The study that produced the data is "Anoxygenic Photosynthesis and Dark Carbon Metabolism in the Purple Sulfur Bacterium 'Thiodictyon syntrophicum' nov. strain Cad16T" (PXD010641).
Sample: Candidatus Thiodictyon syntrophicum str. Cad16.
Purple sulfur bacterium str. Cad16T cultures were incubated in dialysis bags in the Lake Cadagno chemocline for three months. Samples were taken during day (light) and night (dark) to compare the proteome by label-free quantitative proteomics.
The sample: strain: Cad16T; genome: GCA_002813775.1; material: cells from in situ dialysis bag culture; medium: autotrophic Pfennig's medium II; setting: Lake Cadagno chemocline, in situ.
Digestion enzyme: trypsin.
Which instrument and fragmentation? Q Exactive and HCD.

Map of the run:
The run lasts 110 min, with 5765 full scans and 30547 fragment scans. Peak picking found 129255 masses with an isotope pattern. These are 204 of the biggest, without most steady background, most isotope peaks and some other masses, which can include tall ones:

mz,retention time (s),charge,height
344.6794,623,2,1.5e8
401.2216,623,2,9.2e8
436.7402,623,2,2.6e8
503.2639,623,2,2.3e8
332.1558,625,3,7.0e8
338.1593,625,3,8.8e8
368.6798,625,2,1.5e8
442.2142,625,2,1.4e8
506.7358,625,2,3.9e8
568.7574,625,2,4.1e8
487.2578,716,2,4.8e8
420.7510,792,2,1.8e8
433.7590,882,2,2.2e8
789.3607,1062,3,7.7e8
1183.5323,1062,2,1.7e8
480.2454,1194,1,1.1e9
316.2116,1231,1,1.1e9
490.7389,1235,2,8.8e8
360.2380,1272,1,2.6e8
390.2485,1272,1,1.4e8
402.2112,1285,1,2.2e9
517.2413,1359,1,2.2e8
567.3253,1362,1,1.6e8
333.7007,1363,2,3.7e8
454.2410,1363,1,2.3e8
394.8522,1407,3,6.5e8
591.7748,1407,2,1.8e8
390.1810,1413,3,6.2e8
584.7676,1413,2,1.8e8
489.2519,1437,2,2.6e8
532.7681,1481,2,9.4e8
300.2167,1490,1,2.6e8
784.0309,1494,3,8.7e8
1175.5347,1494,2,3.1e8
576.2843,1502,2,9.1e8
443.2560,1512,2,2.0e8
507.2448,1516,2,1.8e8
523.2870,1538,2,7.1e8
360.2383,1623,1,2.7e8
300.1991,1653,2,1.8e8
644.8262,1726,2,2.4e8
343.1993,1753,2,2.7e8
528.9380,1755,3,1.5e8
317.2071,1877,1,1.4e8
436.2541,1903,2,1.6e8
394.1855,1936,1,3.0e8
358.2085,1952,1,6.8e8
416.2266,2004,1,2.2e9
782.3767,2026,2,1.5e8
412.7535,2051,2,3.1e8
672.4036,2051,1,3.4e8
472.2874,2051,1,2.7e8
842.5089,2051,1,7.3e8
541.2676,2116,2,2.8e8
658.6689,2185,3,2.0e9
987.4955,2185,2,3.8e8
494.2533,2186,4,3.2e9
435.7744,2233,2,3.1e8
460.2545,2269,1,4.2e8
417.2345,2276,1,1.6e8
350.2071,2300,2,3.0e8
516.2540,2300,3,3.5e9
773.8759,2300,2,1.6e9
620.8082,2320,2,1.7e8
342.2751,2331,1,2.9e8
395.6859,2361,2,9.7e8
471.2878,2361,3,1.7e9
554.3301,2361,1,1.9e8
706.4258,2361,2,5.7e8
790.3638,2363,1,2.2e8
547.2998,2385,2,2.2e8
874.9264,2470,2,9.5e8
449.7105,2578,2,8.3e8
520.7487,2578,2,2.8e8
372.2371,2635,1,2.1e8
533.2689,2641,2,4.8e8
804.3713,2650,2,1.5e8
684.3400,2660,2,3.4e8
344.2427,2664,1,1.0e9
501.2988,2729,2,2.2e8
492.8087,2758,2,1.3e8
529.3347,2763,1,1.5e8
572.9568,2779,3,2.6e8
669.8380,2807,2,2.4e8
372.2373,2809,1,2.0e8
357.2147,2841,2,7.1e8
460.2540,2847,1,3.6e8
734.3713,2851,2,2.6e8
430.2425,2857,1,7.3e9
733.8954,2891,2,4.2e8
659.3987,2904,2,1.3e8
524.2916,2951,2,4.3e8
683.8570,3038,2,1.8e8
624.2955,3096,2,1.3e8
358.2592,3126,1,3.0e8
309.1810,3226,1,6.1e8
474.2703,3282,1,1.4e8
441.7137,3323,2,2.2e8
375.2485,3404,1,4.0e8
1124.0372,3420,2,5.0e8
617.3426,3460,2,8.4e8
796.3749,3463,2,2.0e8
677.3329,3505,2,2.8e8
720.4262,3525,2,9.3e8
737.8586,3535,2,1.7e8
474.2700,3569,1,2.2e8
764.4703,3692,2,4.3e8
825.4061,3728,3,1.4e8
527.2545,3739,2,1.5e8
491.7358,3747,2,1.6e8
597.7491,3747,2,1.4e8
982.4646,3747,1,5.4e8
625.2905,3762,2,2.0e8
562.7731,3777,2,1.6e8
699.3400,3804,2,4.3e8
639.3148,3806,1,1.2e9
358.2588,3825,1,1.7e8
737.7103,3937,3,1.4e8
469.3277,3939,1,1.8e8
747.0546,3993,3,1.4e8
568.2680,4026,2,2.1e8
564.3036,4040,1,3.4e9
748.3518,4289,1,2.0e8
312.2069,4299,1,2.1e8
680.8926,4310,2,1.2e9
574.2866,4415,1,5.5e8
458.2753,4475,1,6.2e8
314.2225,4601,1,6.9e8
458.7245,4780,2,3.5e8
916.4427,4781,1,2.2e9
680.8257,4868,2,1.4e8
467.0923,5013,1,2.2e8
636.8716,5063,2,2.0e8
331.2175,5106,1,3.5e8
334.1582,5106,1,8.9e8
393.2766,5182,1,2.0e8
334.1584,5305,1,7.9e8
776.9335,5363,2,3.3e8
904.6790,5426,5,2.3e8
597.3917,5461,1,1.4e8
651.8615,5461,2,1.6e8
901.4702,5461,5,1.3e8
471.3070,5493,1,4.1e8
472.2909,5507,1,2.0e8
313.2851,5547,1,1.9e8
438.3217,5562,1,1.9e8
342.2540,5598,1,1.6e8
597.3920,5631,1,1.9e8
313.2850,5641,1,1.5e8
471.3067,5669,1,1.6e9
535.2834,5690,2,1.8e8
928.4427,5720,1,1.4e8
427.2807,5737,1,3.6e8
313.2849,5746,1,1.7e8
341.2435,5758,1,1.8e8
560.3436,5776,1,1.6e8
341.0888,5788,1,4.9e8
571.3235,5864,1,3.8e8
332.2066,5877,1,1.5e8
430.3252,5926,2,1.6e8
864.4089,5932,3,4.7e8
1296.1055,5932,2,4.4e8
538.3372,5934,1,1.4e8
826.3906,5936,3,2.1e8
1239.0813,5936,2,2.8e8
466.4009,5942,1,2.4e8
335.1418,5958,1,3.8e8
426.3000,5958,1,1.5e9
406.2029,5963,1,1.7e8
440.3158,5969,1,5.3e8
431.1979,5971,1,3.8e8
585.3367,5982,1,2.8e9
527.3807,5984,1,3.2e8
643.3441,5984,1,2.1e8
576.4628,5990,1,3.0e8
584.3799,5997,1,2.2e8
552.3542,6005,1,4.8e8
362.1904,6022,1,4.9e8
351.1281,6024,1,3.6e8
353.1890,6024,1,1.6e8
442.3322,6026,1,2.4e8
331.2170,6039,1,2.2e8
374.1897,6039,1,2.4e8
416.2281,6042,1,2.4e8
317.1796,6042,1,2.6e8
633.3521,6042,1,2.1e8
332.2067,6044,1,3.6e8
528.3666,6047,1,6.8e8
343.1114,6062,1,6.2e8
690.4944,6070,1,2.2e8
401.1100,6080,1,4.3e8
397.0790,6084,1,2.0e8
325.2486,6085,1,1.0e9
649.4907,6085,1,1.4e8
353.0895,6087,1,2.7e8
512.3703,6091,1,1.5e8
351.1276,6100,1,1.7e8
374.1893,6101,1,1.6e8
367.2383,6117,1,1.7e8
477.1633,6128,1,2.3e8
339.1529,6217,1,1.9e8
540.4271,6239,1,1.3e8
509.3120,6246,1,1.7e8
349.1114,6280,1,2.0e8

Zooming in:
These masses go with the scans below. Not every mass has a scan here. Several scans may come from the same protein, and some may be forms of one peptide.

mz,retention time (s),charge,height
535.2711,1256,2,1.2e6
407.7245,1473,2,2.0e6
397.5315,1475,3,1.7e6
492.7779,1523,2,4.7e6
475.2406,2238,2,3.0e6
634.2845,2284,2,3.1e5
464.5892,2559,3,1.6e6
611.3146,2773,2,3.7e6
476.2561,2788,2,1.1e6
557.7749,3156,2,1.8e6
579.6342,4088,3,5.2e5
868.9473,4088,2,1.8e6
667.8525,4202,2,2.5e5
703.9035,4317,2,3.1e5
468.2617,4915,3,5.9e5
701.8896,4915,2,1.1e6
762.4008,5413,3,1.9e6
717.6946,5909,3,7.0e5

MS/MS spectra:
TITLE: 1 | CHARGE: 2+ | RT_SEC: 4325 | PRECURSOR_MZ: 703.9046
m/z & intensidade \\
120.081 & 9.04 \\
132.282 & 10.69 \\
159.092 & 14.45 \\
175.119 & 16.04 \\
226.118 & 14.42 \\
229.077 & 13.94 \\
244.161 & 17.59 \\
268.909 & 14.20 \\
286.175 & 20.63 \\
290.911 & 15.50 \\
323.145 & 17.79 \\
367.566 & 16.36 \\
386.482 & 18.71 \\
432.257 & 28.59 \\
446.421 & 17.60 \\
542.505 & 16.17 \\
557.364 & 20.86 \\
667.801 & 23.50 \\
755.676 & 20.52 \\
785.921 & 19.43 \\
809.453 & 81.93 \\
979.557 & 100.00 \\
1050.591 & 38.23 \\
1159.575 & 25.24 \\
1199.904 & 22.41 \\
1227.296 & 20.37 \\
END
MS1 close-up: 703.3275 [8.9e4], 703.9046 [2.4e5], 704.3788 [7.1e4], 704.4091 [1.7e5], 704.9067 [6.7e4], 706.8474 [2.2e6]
Peak annotations:
ion	m/z
y(1) +R	175.119
y(4) +SIG	432.257
y(7) +TYL	809.453
y(9) +GL	979.557
y(10) +A	1050.591
b(3) +LAT	286.175
Possible peptides:
* LATAAGLTYLSIGR (90%)
From: UDP-glucose 6-dehydrogenase (THSYN_05605, A0A2K8U4L3, Candidatus Thiodictyon)

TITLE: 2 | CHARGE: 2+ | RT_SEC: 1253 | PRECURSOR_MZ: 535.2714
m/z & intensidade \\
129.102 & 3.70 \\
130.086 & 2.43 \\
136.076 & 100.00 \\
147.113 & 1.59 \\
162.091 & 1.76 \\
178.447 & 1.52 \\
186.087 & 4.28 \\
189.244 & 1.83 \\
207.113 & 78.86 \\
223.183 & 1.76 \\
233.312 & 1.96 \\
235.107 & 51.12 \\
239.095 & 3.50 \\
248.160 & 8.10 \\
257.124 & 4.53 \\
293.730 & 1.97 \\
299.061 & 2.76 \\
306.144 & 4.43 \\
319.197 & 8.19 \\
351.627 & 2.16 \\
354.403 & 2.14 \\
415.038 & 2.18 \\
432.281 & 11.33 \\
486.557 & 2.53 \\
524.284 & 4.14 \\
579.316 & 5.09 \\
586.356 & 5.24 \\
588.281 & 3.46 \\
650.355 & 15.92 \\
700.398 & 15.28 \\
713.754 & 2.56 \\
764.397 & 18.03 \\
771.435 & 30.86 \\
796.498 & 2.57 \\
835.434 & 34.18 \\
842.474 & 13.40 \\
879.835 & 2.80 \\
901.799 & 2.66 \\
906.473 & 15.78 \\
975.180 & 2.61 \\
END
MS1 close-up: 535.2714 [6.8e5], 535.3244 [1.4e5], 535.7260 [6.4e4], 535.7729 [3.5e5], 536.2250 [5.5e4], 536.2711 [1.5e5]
Peak annotations:
ion	m/z
y(1) +K	147.113
y(2) +T	248.160
y(3) +A	319.197
y(4) +L	432.281
y(5) +M[Oxidation]	579.316
y(6) +A	650.355
y(7) +N	764.397
y(8) +A	835.434
y(9) +A	906.473
b(2) +YA	235.107
b(3) +A	306.144
y(1)-H2O	129.102
y(1)-NH3	130.086
y(6)-CH4SO	586.356
y(7)-CH4SO	700.398
y(8)-CH4SO	771.435
y(9)-CH4SO	842.474
a(2)	207.113
AN internal	186.087
AAN internal	257.124
imm Y	136.076
Possible peptides:
* YAANAM[Oxidation]LATK (99%)
From: UDP-glucose 6-dehydrogenase (THSYN_05605, A0A2K8U4L3, Candidatus Thiodictyon)

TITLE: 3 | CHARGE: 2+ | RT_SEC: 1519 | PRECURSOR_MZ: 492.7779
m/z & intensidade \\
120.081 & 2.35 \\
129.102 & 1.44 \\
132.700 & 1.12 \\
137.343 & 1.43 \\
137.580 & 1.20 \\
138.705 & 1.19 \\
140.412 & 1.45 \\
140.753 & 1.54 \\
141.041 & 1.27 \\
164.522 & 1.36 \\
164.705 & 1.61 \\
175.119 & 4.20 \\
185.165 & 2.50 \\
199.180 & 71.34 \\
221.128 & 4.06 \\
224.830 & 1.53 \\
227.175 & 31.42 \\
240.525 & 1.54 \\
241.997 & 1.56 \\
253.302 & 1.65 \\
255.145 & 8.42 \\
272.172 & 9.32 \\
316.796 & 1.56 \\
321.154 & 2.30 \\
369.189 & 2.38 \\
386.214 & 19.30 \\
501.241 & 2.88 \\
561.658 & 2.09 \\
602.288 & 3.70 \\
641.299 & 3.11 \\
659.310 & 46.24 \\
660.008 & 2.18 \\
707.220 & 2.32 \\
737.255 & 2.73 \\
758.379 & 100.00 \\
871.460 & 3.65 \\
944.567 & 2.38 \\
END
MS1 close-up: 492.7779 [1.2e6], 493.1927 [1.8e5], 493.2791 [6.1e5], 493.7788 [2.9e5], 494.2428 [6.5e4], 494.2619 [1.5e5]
Peak annotations:
ion	m/z
y(1) +R	175.119
y(2) +P	272.172
y(3) +N	386.214
y(4) +D	501.241
y(5) +T	602.288
y(6) +G	659.310
y(7) +V	758.379
y(8) +I	871.460
b(2) +II	227.175
y(2)-NH3	255.145
y(3)-NH3	369.189
y(6)-H2O	641.299
y(6)-H2O 2+	321.154
a(2)	199.180
Possible peptides:
* IIVGTDNPR (99%)
From: UDP-glucose 6-dehydrogenase (THSYN_05605, A0A2K8U4L3, Candidatus Thiodictyon)

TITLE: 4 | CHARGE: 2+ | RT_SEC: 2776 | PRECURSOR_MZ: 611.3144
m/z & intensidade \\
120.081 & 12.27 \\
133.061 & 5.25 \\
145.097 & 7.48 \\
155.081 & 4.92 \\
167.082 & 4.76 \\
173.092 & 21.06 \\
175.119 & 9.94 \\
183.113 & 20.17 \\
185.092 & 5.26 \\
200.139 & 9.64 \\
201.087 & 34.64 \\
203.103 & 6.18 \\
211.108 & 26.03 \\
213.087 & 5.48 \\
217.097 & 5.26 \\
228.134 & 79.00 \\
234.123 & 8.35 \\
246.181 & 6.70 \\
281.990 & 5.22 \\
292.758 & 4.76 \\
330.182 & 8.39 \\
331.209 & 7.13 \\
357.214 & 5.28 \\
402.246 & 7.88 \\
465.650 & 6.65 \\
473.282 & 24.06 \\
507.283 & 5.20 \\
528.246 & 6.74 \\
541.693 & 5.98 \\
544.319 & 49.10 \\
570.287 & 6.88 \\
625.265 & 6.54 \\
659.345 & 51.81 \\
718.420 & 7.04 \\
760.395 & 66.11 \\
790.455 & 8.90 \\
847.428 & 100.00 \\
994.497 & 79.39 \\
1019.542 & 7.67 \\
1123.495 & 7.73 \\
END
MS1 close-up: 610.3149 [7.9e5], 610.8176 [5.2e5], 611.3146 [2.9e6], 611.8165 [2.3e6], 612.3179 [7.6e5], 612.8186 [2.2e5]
Peak annotations:
ion	m/z
y(1) +R	175.119
y(3) +GV	331.209
y(4) +A	402.246
y(5) +A	473.282
y(6) +A	544.319
y(7) +D	659.345
y(7) 2+	330.182
y(8) +T	760.395
y(9) +S	847.428
y(10) +F	994.497
b(2) +LN	228.134
b(2)-NH3	211.108
a(2)	200.139
imm F	120.081
Possible peptides:
* LNFSTDAAAGVR (99%)
From: UDP-glucose 6-dehydrogenase (THSYN_05605, A0A2K8U4L3, Candidatus Thiodictyon)

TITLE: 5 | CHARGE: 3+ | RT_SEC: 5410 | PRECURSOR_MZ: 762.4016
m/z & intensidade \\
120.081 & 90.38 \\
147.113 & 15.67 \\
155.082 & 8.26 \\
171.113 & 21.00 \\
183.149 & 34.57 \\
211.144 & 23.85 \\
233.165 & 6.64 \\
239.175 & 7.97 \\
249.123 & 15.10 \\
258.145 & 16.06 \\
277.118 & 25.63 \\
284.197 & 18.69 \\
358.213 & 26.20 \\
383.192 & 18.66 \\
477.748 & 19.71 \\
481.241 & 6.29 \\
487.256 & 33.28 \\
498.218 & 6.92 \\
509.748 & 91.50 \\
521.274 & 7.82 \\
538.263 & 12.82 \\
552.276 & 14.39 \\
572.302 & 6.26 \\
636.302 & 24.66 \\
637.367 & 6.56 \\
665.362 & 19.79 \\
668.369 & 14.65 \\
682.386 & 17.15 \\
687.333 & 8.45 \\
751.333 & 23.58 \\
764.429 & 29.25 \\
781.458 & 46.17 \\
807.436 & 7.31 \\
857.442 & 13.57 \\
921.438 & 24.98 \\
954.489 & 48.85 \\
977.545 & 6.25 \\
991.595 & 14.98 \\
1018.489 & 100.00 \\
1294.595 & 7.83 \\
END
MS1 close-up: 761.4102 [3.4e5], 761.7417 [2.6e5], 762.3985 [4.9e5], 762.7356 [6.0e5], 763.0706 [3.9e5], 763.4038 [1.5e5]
Peak annotations:
ion	m/z
y(1) +K	147.113
y(4) +M[Oxidation]VQ	521.274
y(5) +D	636.302
y(6) +D	751.333
y(8) +GL	921.438
y(9) +P	1018.489
y(9) 2+	509.748
y(11) +FE	1294.595
b(2) +VA	171.113
b(3) +L	284.197
b(8)	682.386
b(9) +V	781.458
b(11) +PI	991.595
y(2)-NH3	258.145
y(5)-CH4SO	572.302
y(6)-CH4SO	687.333
y(8)-CH4SO	857.442
y(9)-CH4SO	954.489
y(9)-CH4SO 2+	477.748
b(8)-NH3	665.362
b(9)-NH3	764.429
PG internal	155.082
PI-CO internal	183.149
PI internal	211.144
FE-CO internal	249.123
FE internal	277.118
PIF internal	358.213
PGLD internal	383.192
PIFE internal	487.256
PGLDD internal	498.218
imm F	120.081
Possible peptides:
* VALLNGGGVPIFEPGLDDM[Oxidation]VQK (99%)
From: UDP-glucose 6-dehydrogenase (THSYN_05605, A0A2K8U4L3, Candidatus Thiodictyon)

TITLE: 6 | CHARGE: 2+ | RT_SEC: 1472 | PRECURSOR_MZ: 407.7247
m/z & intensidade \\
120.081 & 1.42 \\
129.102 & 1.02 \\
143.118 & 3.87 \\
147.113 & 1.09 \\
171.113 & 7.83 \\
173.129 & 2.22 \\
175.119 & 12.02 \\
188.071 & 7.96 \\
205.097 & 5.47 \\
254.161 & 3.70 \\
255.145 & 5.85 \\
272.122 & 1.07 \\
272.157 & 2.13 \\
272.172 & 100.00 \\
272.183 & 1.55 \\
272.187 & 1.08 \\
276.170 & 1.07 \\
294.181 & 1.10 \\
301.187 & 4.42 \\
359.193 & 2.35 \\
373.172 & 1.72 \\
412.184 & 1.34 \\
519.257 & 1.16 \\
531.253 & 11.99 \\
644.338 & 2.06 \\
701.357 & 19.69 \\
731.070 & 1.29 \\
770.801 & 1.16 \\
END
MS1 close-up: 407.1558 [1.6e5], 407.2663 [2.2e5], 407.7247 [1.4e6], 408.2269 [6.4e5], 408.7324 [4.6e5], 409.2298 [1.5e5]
Peak annotations:
ion	m/z
y(1) +R	175.119
y(2) +P	272.172
y(5) +GSD	531.253
y(6) +I	644.338
y(7) +G	701.357
b(2) +IG	171.113
y(2)-H2O	254.161
y(2)-NH3	255.145
a(2)	143.118
IGSD internal	373.172
Possible peptides:
* IGIGSDPR (99%)
From: UDP-glucose 6-dehydrogenase (THSYN_05605, A0A2K8U4L3, Candidatus Thiodictyon)

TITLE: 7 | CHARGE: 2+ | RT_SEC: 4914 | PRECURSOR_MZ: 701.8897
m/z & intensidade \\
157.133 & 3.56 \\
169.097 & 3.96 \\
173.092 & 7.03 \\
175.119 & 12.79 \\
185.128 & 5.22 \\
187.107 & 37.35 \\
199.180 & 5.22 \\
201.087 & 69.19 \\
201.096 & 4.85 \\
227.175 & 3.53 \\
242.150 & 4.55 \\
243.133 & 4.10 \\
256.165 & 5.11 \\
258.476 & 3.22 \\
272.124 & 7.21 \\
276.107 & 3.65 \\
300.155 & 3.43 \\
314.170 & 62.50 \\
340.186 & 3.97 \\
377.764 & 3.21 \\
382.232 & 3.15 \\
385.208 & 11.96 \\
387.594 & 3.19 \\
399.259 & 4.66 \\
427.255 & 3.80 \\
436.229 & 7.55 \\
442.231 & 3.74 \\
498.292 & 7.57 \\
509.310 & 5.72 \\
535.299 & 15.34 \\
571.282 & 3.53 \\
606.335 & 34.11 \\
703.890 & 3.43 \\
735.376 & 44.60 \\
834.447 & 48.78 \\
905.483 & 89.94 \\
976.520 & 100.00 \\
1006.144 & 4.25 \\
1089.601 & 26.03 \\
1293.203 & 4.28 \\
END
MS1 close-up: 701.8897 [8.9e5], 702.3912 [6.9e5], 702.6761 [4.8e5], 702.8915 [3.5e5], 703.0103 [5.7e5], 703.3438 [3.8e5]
Peak annotations:
ion	m/z
y(1) +R	175.119
y(3) +NF	436.229
y(4) +V	535.299
y(5) +A	606.335
y(6) +E	735.376
y(7) +V	834.447
y(8) +A	905.483
y(9) +A	976.520
y(10) +L	1089.601
b(2) +AE	201.087
b(3) +L	314.170
b(4) +L	427.255
b(5) +A	498.292
a(2)	173.092
a(4)	399.259
LA-CO internal	157.133
LA internal	185.128
LL-CO internal	199.180
LL internal	227.175
AAV internal	242.150
EL internal	243.133
LAA internal	256.165
AVE internal	300.155
Possible peptides:
* AELLAAVEAVNFR (99%)
From: UDP-glucose 6-dehydrogenase (THSYN_05605, A0A2K8U4L3, Candidatus Thiodictyon)

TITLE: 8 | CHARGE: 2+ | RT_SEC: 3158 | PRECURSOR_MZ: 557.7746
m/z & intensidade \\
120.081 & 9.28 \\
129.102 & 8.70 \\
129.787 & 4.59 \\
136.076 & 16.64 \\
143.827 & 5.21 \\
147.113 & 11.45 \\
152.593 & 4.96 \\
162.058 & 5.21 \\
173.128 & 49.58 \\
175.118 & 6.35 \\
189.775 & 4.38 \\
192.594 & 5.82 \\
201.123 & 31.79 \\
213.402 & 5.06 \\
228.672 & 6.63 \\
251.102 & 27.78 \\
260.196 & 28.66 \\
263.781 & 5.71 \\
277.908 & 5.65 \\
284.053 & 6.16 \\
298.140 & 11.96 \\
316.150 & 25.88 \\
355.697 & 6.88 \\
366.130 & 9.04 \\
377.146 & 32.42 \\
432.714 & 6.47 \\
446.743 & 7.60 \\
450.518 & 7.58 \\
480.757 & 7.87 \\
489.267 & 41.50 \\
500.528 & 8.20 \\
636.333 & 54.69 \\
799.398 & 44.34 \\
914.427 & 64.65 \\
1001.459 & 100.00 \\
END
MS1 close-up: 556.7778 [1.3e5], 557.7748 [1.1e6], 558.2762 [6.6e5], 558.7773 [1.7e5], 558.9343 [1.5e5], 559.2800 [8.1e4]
Peak annotations:
ion	m/z
y(1) +K	147.113
y(2) +L	260.196
y(5) +GGD	489.267
y(6) +F	636.333
y(7) +Y	799.398
y(8) +D	914.427
y(9) +S	1001.459
b(2) +IS	201.123
b(3) +D	316.150
y(1)-H2O	129.102
b(3)-H2O	298.140
a(2)	173.128
SDY internal	366.130
FGGD internal	377.146
imm F	120.081
imm Y	136.076
Possible peptides:
* ISDYFGGDLK (99%)
From: UDP-glucose 6-dehydrogenase (THSYN_05605, A0A2K8U4L3, Candidatus Thiodictyon)

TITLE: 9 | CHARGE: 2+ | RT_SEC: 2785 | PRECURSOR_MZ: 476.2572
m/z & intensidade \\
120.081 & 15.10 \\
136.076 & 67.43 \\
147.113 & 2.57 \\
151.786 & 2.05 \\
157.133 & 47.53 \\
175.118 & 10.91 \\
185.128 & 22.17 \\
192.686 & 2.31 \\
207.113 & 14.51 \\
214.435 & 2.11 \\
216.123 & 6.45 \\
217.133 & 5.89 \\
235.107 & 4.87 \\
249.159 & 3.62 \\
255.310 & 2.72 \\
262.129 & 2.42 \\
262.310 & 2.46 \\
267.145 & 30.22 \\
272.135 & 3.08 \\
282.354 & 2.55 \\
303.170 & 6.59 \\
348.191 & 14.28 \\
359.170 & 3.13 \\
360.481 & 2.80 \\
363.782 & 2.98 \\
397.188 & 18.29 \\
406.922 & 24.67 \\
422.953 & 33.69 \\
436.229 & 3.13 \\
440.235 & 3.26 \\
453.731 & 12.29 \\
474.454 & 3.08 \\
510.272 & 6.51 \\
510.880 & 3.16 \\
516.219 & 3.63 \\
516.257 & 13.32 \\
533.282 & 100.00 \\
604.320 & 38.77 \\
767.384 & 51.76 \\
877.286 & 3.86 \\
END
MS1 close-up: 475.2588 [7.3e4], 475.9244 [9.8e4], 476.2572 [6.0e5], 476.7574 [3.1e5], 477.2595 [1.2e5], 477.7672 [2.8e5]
Peak annotations:
ion	m/z
y(1) +R	175.118
y(3) +FN	436.229
y(4) +P	533.282
y(4) 2+	267.145
y(5) +A	604.320
y(6) +Y	767.384
b(2) +AL	185.128
b(3) +Y	348.191
y(2)-NH3	272.135
y(4)-NH3	516.257
a(2)	157.133
YA-CO internal	207.113
YA internal	235.107
PFN internal	359.170
imm F	120.081
imm Y	136.076
Possible peptides:
* ALYAPFNR (99%)
From: UDP-glucose 6-dehydrogenase (THSYN_05605, A0A2K8U4L3, Candidatus Thiodictyon)

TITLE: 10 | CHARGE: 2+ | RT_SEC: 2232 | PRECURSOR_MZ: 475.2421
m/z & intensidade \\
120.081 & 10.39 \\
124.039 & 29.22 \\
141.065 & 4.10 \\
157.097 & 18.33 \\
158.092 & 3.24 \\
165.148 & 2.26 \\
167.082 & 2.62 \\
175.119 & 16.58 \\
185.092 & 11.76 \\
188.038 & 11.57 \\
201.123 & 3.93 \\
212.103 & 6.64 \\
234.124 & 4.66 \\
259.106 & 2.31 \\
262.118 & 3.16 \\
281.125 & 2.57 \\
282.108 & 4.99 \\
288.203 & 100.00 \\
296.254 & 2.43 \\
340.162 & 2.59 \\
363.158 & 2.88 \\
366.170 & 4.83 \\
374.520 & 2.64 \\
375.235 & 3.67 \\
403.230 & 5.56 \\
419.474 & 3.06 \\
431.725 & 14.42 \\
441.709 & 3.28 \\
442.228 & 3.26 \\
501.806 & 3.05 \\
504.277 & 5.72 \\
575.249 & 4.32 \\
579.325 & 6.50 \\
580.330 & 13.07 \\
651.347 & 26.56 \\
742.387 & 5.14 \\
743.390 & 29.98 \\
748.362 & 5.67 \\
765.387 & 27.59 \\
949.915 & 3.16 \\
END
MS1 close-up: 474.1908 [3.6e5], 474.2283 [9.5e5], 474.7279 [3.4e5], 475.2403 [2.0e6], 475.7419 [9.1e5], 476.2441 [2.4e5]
Peak annotations:
ion	m/z
y(1) +R	175.119
y(2) +I	288.203
y(3) +D	403.230
y(4) +T	504.277
y(5) +F	651.347
y(6) +N	765.387
y(7) 2+ +P	431.725
b(2) +SP	185.092
y(1)-NH3	158.092
y(6)-NH3	748.362
b(2)-H2O	167.082
b(3)-H2O	281.125
b(3)-NH3	282.108
a(2)	157.097
PN internal	212.103
NF-CO internal	234.124
NF internal	262.118
PNFTD internal	575.249
imm F	120.081
Possible peptides:
* SPNFTDIR (99%)
From: UDP-glucose 6-dehydrogenase (THSYN_05605, A0A2K8U4L3, Candidatus Thiodictyon)

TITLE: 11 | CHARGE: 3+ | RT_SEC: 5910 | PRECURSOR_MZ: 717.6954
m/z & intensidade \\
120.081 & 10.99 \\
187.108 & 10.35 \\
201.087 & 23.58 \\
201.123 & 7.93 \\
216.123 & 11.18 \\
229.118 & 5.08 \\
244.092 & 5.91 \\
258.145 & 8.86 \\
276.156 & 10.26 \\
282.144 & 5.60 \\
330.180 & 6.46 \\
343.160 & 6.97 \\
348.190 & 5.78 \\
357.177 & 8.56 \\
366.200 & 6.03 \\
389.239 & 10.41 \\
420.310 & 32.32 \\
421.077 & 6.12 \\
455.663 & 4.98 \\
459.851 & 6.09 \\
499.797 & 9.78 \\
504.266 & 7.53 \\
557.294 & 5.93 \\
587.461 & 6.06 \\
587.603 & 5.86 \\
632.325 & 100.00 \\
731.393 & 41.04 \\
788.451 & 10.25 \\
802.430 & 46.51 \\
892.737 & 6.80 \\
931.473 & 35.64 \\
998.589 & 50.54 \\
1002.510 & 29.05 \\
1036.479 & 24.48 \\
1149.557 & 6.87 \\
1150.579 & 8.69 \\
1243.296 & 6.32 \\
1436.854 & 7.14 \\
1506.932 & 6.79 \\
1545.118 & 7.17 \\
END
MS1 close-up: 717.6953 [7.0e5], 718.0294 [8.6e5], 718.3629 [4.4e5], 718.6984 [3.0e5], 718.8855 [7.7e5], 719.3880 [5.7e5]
Peak annotations:
ion	m/z
y(2) +EK	276.156
y(3) +I	389.239
y(4) +D	504.266
y(6) +GA	632.325
y(7) +V	731.393
y(7) 2+	366.200
y(8) +A	802.430
y(9) +E	931.473
y(10) +A	1002.510
b(2) +IS	201.123
b(3) +F	348.190
b(9)	1036.479
b(10) +I	1149.557
y(2)-H2O	258.145
y(5)-H2O	557.294
b(3)-H2O	330.180
AE internal	201.087
DI internal	229.118
NE internal	244.092
VGAD internal	343.160
NEL internal	357.177
imm F	120.081
Possible peptides:
* ISFMNELSNIAEAVGADIEK (99%)
From: UDP-glucose 6-dehydrogenase (THSYN_05605, A0A2K8U4L3, Candidatus Thiodictyon)

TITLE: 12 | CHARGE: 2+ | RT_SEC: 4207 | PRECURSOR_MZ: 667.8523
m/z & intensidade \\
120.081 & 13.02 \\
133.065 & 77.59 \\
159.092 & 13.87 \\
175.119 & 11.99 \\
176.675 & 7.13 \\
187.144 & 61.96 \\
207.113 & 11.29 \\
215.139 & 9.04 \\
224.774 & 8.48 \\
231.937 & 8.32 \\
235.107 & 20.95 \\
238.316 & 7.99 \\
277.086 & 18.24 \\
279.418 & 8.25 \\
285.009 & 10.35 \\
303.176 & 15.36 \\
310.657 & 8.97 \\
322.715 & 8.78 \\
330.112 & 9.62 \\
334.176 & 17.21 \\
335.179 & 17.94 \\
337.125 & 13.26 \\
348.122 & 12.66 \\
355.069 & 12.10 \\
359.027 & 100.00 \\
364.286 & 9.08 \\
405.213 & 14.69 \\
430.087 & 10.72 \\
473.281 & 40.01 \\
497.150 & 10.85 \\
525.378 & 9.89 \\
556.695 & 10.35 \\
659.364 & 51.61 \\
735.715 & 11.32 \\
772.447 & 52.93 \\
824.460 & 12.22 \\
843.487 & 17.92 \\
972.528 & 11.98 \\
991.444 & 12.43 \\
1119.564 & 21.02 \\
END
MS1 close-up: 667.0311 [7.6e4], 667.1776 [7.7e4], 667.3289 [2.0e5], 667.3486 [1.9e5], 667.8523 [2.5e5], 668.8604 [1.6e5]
Peak annotations:
ion	m/z
y(1) +R	175.119
y(3) +GA	303.176
y(5) +AV	473.281
y(6) +W	659.364
y(7) +L	772.447
y(8) +A	843.487
y(9) +E	972.528
y(10) +M[Oxidation]	1119.564
b(2) +TL	215.139
a(2)	187.144
a(3)	334.176
M[Oxidation]E internal	277.086
M[Oxidation]EA-H2O internal	330.112
M[Oxidation]EA internal	348.122
imm W	159.092
Possible peptides:
* TLM[Oxidation]EALWAVGAR at M+1 (99%)
From: UDP-glucose 6-dehydrogenase (THSYN_05605, A0A2K8U4L3, Candidatus Thiodictyon)

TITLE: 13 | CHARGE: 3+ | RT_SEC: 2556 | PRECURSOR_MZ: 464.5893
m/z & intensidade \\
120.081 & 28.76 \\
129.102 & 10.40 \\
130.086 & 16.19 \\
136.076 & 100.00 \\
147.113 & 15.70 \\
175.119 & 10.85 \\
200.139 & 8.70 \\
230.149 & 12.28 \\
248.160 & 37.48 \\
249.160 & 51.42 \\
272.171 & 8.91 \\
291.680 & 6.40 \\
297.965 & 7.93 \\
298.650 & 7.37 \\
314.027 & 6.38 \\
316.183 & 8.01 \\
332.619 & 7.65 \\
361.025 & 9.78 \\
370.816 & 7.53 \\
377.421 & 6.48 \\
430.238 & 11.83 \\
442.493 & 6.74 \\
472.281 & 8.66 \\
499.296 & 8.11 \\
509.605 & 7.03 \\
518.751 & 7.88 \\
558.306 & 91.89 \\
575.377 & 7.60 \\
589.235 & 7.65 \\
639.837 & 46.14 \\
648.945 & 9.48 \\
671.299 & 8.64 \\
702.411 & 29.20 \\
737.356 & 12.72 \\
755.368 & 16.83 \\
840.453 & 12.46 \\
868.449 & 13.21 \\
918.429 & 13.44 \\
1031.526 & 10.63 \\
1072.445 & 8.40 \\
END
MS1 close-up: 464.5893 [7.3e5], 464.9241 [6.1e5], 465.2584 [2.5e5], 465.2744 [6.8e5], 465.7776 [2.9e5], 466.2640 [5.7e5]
Peak annotations:
ion	m/z
y(1) +K	147.113
y(2) +T	248.160
y(5) +LTL	575.377
y(8) 2+ +RPD	472.281
y(10) 2+ +GD	558.306
y(11) 2+ +Y	639.837
y(1)-H2O	129.102
y(1)-NH3	130.086
y(2)-H2O	230.149
a(2)	249.160
imm Y	136.076
Possible peptides:
* LYGDRPDLTLTK (98%)
From: UDP-glucose 6-dehydrogenase (THSYN_05605, A0A2K8U4L3, Candidatus Thiodictyon)

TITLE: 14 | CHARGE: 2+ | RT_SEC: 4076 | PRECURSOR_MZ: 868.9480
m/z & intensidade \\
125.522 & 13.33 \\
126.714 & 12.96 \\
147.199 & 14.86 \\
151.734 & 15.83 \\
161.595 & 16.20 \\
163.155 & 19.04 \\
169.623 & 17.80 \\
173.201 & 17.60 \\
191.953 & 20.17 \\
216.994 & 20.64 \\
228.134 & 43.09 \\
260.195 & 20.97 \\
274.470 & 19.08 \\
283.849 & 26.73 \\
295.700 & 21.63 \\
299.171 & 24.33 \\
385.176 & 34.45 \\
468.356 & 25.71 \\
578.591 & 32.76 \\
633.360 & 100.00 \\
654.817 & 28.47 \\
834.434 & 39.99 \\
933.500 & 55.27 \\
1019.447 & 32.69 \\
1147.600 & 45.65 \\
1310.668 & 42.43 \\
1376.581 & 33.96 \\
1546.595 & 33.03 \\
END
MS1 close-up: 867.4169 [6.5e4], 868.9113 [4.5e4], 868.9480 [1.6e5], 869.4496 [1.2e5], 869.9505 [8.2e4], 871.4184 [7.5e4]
Peak annotations:
ion	m/z
y(2) +LK	260.195
y(5) +PEF	633.360
y(7) +SN	834.434
y(8) +V	933.500
y(10) +DV	1147.600
y(11) +Y	1310.668
b(3) +GVA	228.134
b(4) +A	299.171
Possible peptides:
* GVAAQYDVVSNPEFLK (99%)
From: UDP-glucose 6-dehydrogenase (THSYN_05605, A0A2K8U4L3, Candidatus Thiodictyon)

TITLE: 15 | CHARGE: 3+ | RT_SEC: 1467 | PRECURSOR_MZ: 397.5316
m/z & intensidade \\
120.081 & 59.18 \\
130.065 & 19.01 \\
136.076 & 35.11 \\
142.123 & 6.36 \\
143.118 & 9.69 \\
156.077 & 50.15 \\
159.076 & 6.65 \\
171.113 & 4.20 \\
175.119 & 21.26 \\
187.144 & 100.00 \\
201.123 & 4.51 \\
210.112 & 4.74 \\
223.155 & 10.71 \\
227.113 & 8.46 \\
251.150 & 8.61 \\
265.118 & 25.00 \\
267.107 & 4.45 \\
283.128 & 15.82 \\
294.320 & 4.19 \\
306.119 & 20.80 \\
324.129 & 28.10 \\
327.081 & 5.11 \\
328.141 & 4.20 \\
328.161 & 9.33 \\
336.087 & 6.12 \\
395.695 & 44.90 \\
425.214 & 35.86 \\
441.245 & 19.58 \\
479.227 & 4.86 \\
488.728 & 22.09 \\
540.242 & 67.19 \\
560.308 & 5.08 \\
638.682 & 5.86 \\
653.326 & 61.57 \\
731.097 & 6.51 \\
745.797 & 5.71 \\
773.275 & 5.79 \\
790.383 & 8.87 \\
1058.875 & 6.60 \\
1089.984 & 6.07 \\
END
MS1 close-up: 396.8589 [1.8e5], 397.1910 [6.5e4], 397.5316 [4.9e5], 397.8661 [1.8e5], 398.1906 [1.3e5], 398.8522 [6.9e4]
Peak annotations:
ion	m/z
y(1) +R	175.119
y(3) +SY	425.214
y(4) +D	540.242
y(5) +I	653.326
y(6) +H	790.383
y(6) 2+	395.695
y(8) 2+ +GE	488.728
a(2)	187.144
IG-CO internal	143.118
IG internal	171.113
HI-CO internal	223.155
HI internal	251.150
EH internal	267.107
GEH-H2O internal	306.119
GEH internal	324.129
imm Y	136.076
Possible peptides:
* TIGEHIDSYR (99%)
From: UDP-glucose 6-dehydrogenase (THSYN_05605, A0A2K8U4L3, Candidatus Thiodictyon)

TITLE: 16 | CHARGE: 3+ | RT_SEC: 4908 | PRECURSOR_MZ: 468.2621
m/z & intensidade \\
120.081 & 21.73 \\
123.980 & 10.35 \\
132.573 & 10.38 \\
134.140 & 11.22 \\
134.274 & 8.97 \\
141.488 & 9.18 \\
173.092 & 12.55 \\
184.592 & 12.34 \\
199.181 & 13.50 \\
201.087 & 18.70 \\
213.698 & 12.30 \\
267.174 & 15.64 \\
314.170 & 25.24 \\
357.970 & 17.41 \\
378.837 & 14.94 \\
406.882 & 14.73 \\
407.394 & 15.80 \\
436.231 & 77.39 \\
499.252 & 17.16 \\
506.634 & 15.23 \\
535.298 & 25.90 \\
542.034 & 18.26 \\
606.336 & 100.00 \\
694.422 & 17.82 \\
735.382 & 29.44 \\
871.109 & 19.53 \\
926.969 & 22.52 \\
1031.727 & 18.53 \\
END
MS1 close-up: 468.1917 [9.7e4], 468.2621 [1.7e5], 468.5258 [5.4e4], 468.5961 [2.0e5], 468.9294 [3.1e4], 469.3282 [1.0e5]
Same neutral mass as scan 7, in a different charge state and at about the same time. Shared peaks include that scan's b(2), b(3), y(3), y(4), y(5) and y(6).
Peak annotations:
ion	m/z
y(3) +NFR	436.231
y(4) +V	535.298
y(5) +A	606.336
y(6) +E	735.382
b(2) +AE	201.087
b(3) +L	314.170
a(2)	173.092
imm F	120.081
Possible peptides:
* AELLAAVEAVNFR (99%)
From: UDP-glucose 6-dehydrogenase (THSYN_05605, A0A2K8U4L3, Candidatus Thiodictyon)

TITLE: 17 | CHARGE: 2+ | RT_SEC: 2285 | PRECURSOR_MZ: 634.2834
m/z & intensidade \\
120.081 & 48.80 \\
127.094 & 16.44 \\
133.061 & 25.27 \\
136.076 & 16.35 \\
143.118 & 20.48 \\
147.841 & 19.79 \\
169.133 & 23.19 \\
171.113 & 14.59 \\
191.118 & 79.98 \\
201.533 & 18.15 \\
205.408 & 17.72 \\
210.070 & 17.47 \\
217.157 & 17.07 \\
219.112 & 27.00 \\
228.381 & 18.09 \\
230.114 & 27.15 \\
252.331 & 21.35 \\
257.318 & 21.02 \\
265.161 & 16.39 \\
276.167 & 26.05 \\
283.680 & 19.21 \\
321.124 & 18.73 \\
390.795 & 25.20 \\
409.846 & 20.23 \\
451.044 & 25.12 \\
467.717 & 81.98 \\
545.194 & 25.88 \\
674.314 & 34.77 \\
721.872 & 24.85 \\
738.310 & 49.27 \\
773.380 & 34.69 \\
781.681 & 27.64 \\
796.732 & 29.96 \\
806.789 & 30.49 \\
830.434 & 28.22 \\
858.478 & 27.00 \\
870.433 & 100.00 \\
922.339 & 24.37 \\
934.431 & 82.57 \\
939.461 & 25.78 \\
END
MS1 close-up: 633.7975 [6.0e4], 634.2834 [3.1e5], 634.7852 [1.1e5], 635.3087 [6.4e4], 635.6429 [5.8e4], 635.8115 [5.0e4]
Peak annotations:
ion	m/z
y(2) +TR	276.167
y(6)	738.310
y(8) +PV	934.431
y(8) 2+	467.717
b(2) +AF	219.112
y(6)-CH4SO	674.314
y(7)-CH4SO	773.380
y(8)-CH4SO	870.433
a(2)	191.118
imm F	120.081
Possible peptides:
* AFDPVAM[Oxidation]DETR (40%)
From: UDP-glucose 6-dehydrogenase (THSYN_05605, A0A2K8U4L3, Candidatus Thiodictyon), if the peptide is right

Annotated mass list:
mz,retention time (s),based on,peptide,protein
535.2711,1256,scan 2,YAANAM[Oxidation]LATK,UDP-glucose 6-dehydrogenase (A0A2K8U4L3)
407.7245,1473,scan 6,IGIGSDPR,UDP-glucose 6-dehydrogenase (A0A2K8U4L3)
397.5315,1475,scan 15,TIGEHIDSYR,UDP-glucose 6-dehydrogenase (A0A2K8U4L3)
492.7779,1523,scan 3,IIVGTDNPR,UDP-glucose 6-dehydrogenase (A0A2K8U4L3)
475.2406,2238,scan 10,SPNFTDIR,UDP-glucose 6-dehydrogenase (A0A2K8U4L3)
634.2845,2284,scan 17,AFDPVAM[Oxidation]DETR (only a guess),"UDP-glucose 6-dehydrogenase (A0A2K8U4L3), if the peptide is right"
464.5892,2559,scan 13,LYGDRPDLTLTK,UDP-glucose 6-dehydrogenase (A0A2K8U4L3)
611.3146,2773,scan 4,LNFSTDAAAGVR,UDP-glucose 6-dehydrogenase (A0A2K8U4L3)
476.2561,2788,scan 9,ALYAPFNR,UDP-glucose 6-dehydrogenase (A0A2K8U4L3)
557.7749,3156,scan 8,ISDYFGGDLK,UDP-glucose 6-dehydrogenase (A0A2K8U4L3)
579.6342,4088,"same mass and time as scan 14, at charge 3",GVAAQYDVVSNPEFLK,UDP-glucose 6-dehydrogenase (A0A2K8U4L3)
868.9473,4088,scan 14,GVAAQYDVVSNPEFLK,UDP-glucose 6-dehydrogenase (A0A2K8U4L3)
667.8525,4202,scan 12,TLM[Oxidation]EALWAVGAR at M+1,UDP-glucose 6-dehydrogenase (A0A2K8U4L3)
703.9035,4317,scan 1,LATAAGLTYLSIGR,UDP-glucose 6-dehydrogenase (A0A2K8U4L3)
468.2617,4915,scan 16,AELLAAVEAVNFR,UDP-glucose 6-dehydrogenase (A0A2K8U4L3)
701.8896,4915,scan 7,AELLAAVEAVNFR,UDP-glucose 6-dehydrogenase (A0A2K8U4L3)
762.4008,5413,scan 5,VALLNGGGVPIFEPGLDDM[Oxidation]VQK,UDP-glucose 6-dehydrogenase (A0A2K8U4L3)
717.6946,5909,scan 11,ISFMNELSNIAEAVGADIEK,UDP-glucose 6-dehydrogenase (A0A2K8U4L3)

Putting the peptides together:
- Scans 1, 2, 3, 4, 5, 6, 7, 8, 9, 10, 11, 12, 13, 14, 15 and 16: 15 peptides of UDP-glucose 6-dehydrogenase (THSYN_05605, A0A2K8U4L3, Candidatus Thiodictyon). These scans cover residues 36-57, 64-75, 105-114, 142-157, 171-179, 186-193, 211-240, 243-250, 285-297, 306-315, 340-351, 366-377, 400-407 and 426-439 of its 445 residues. Scan 17 may belong here too.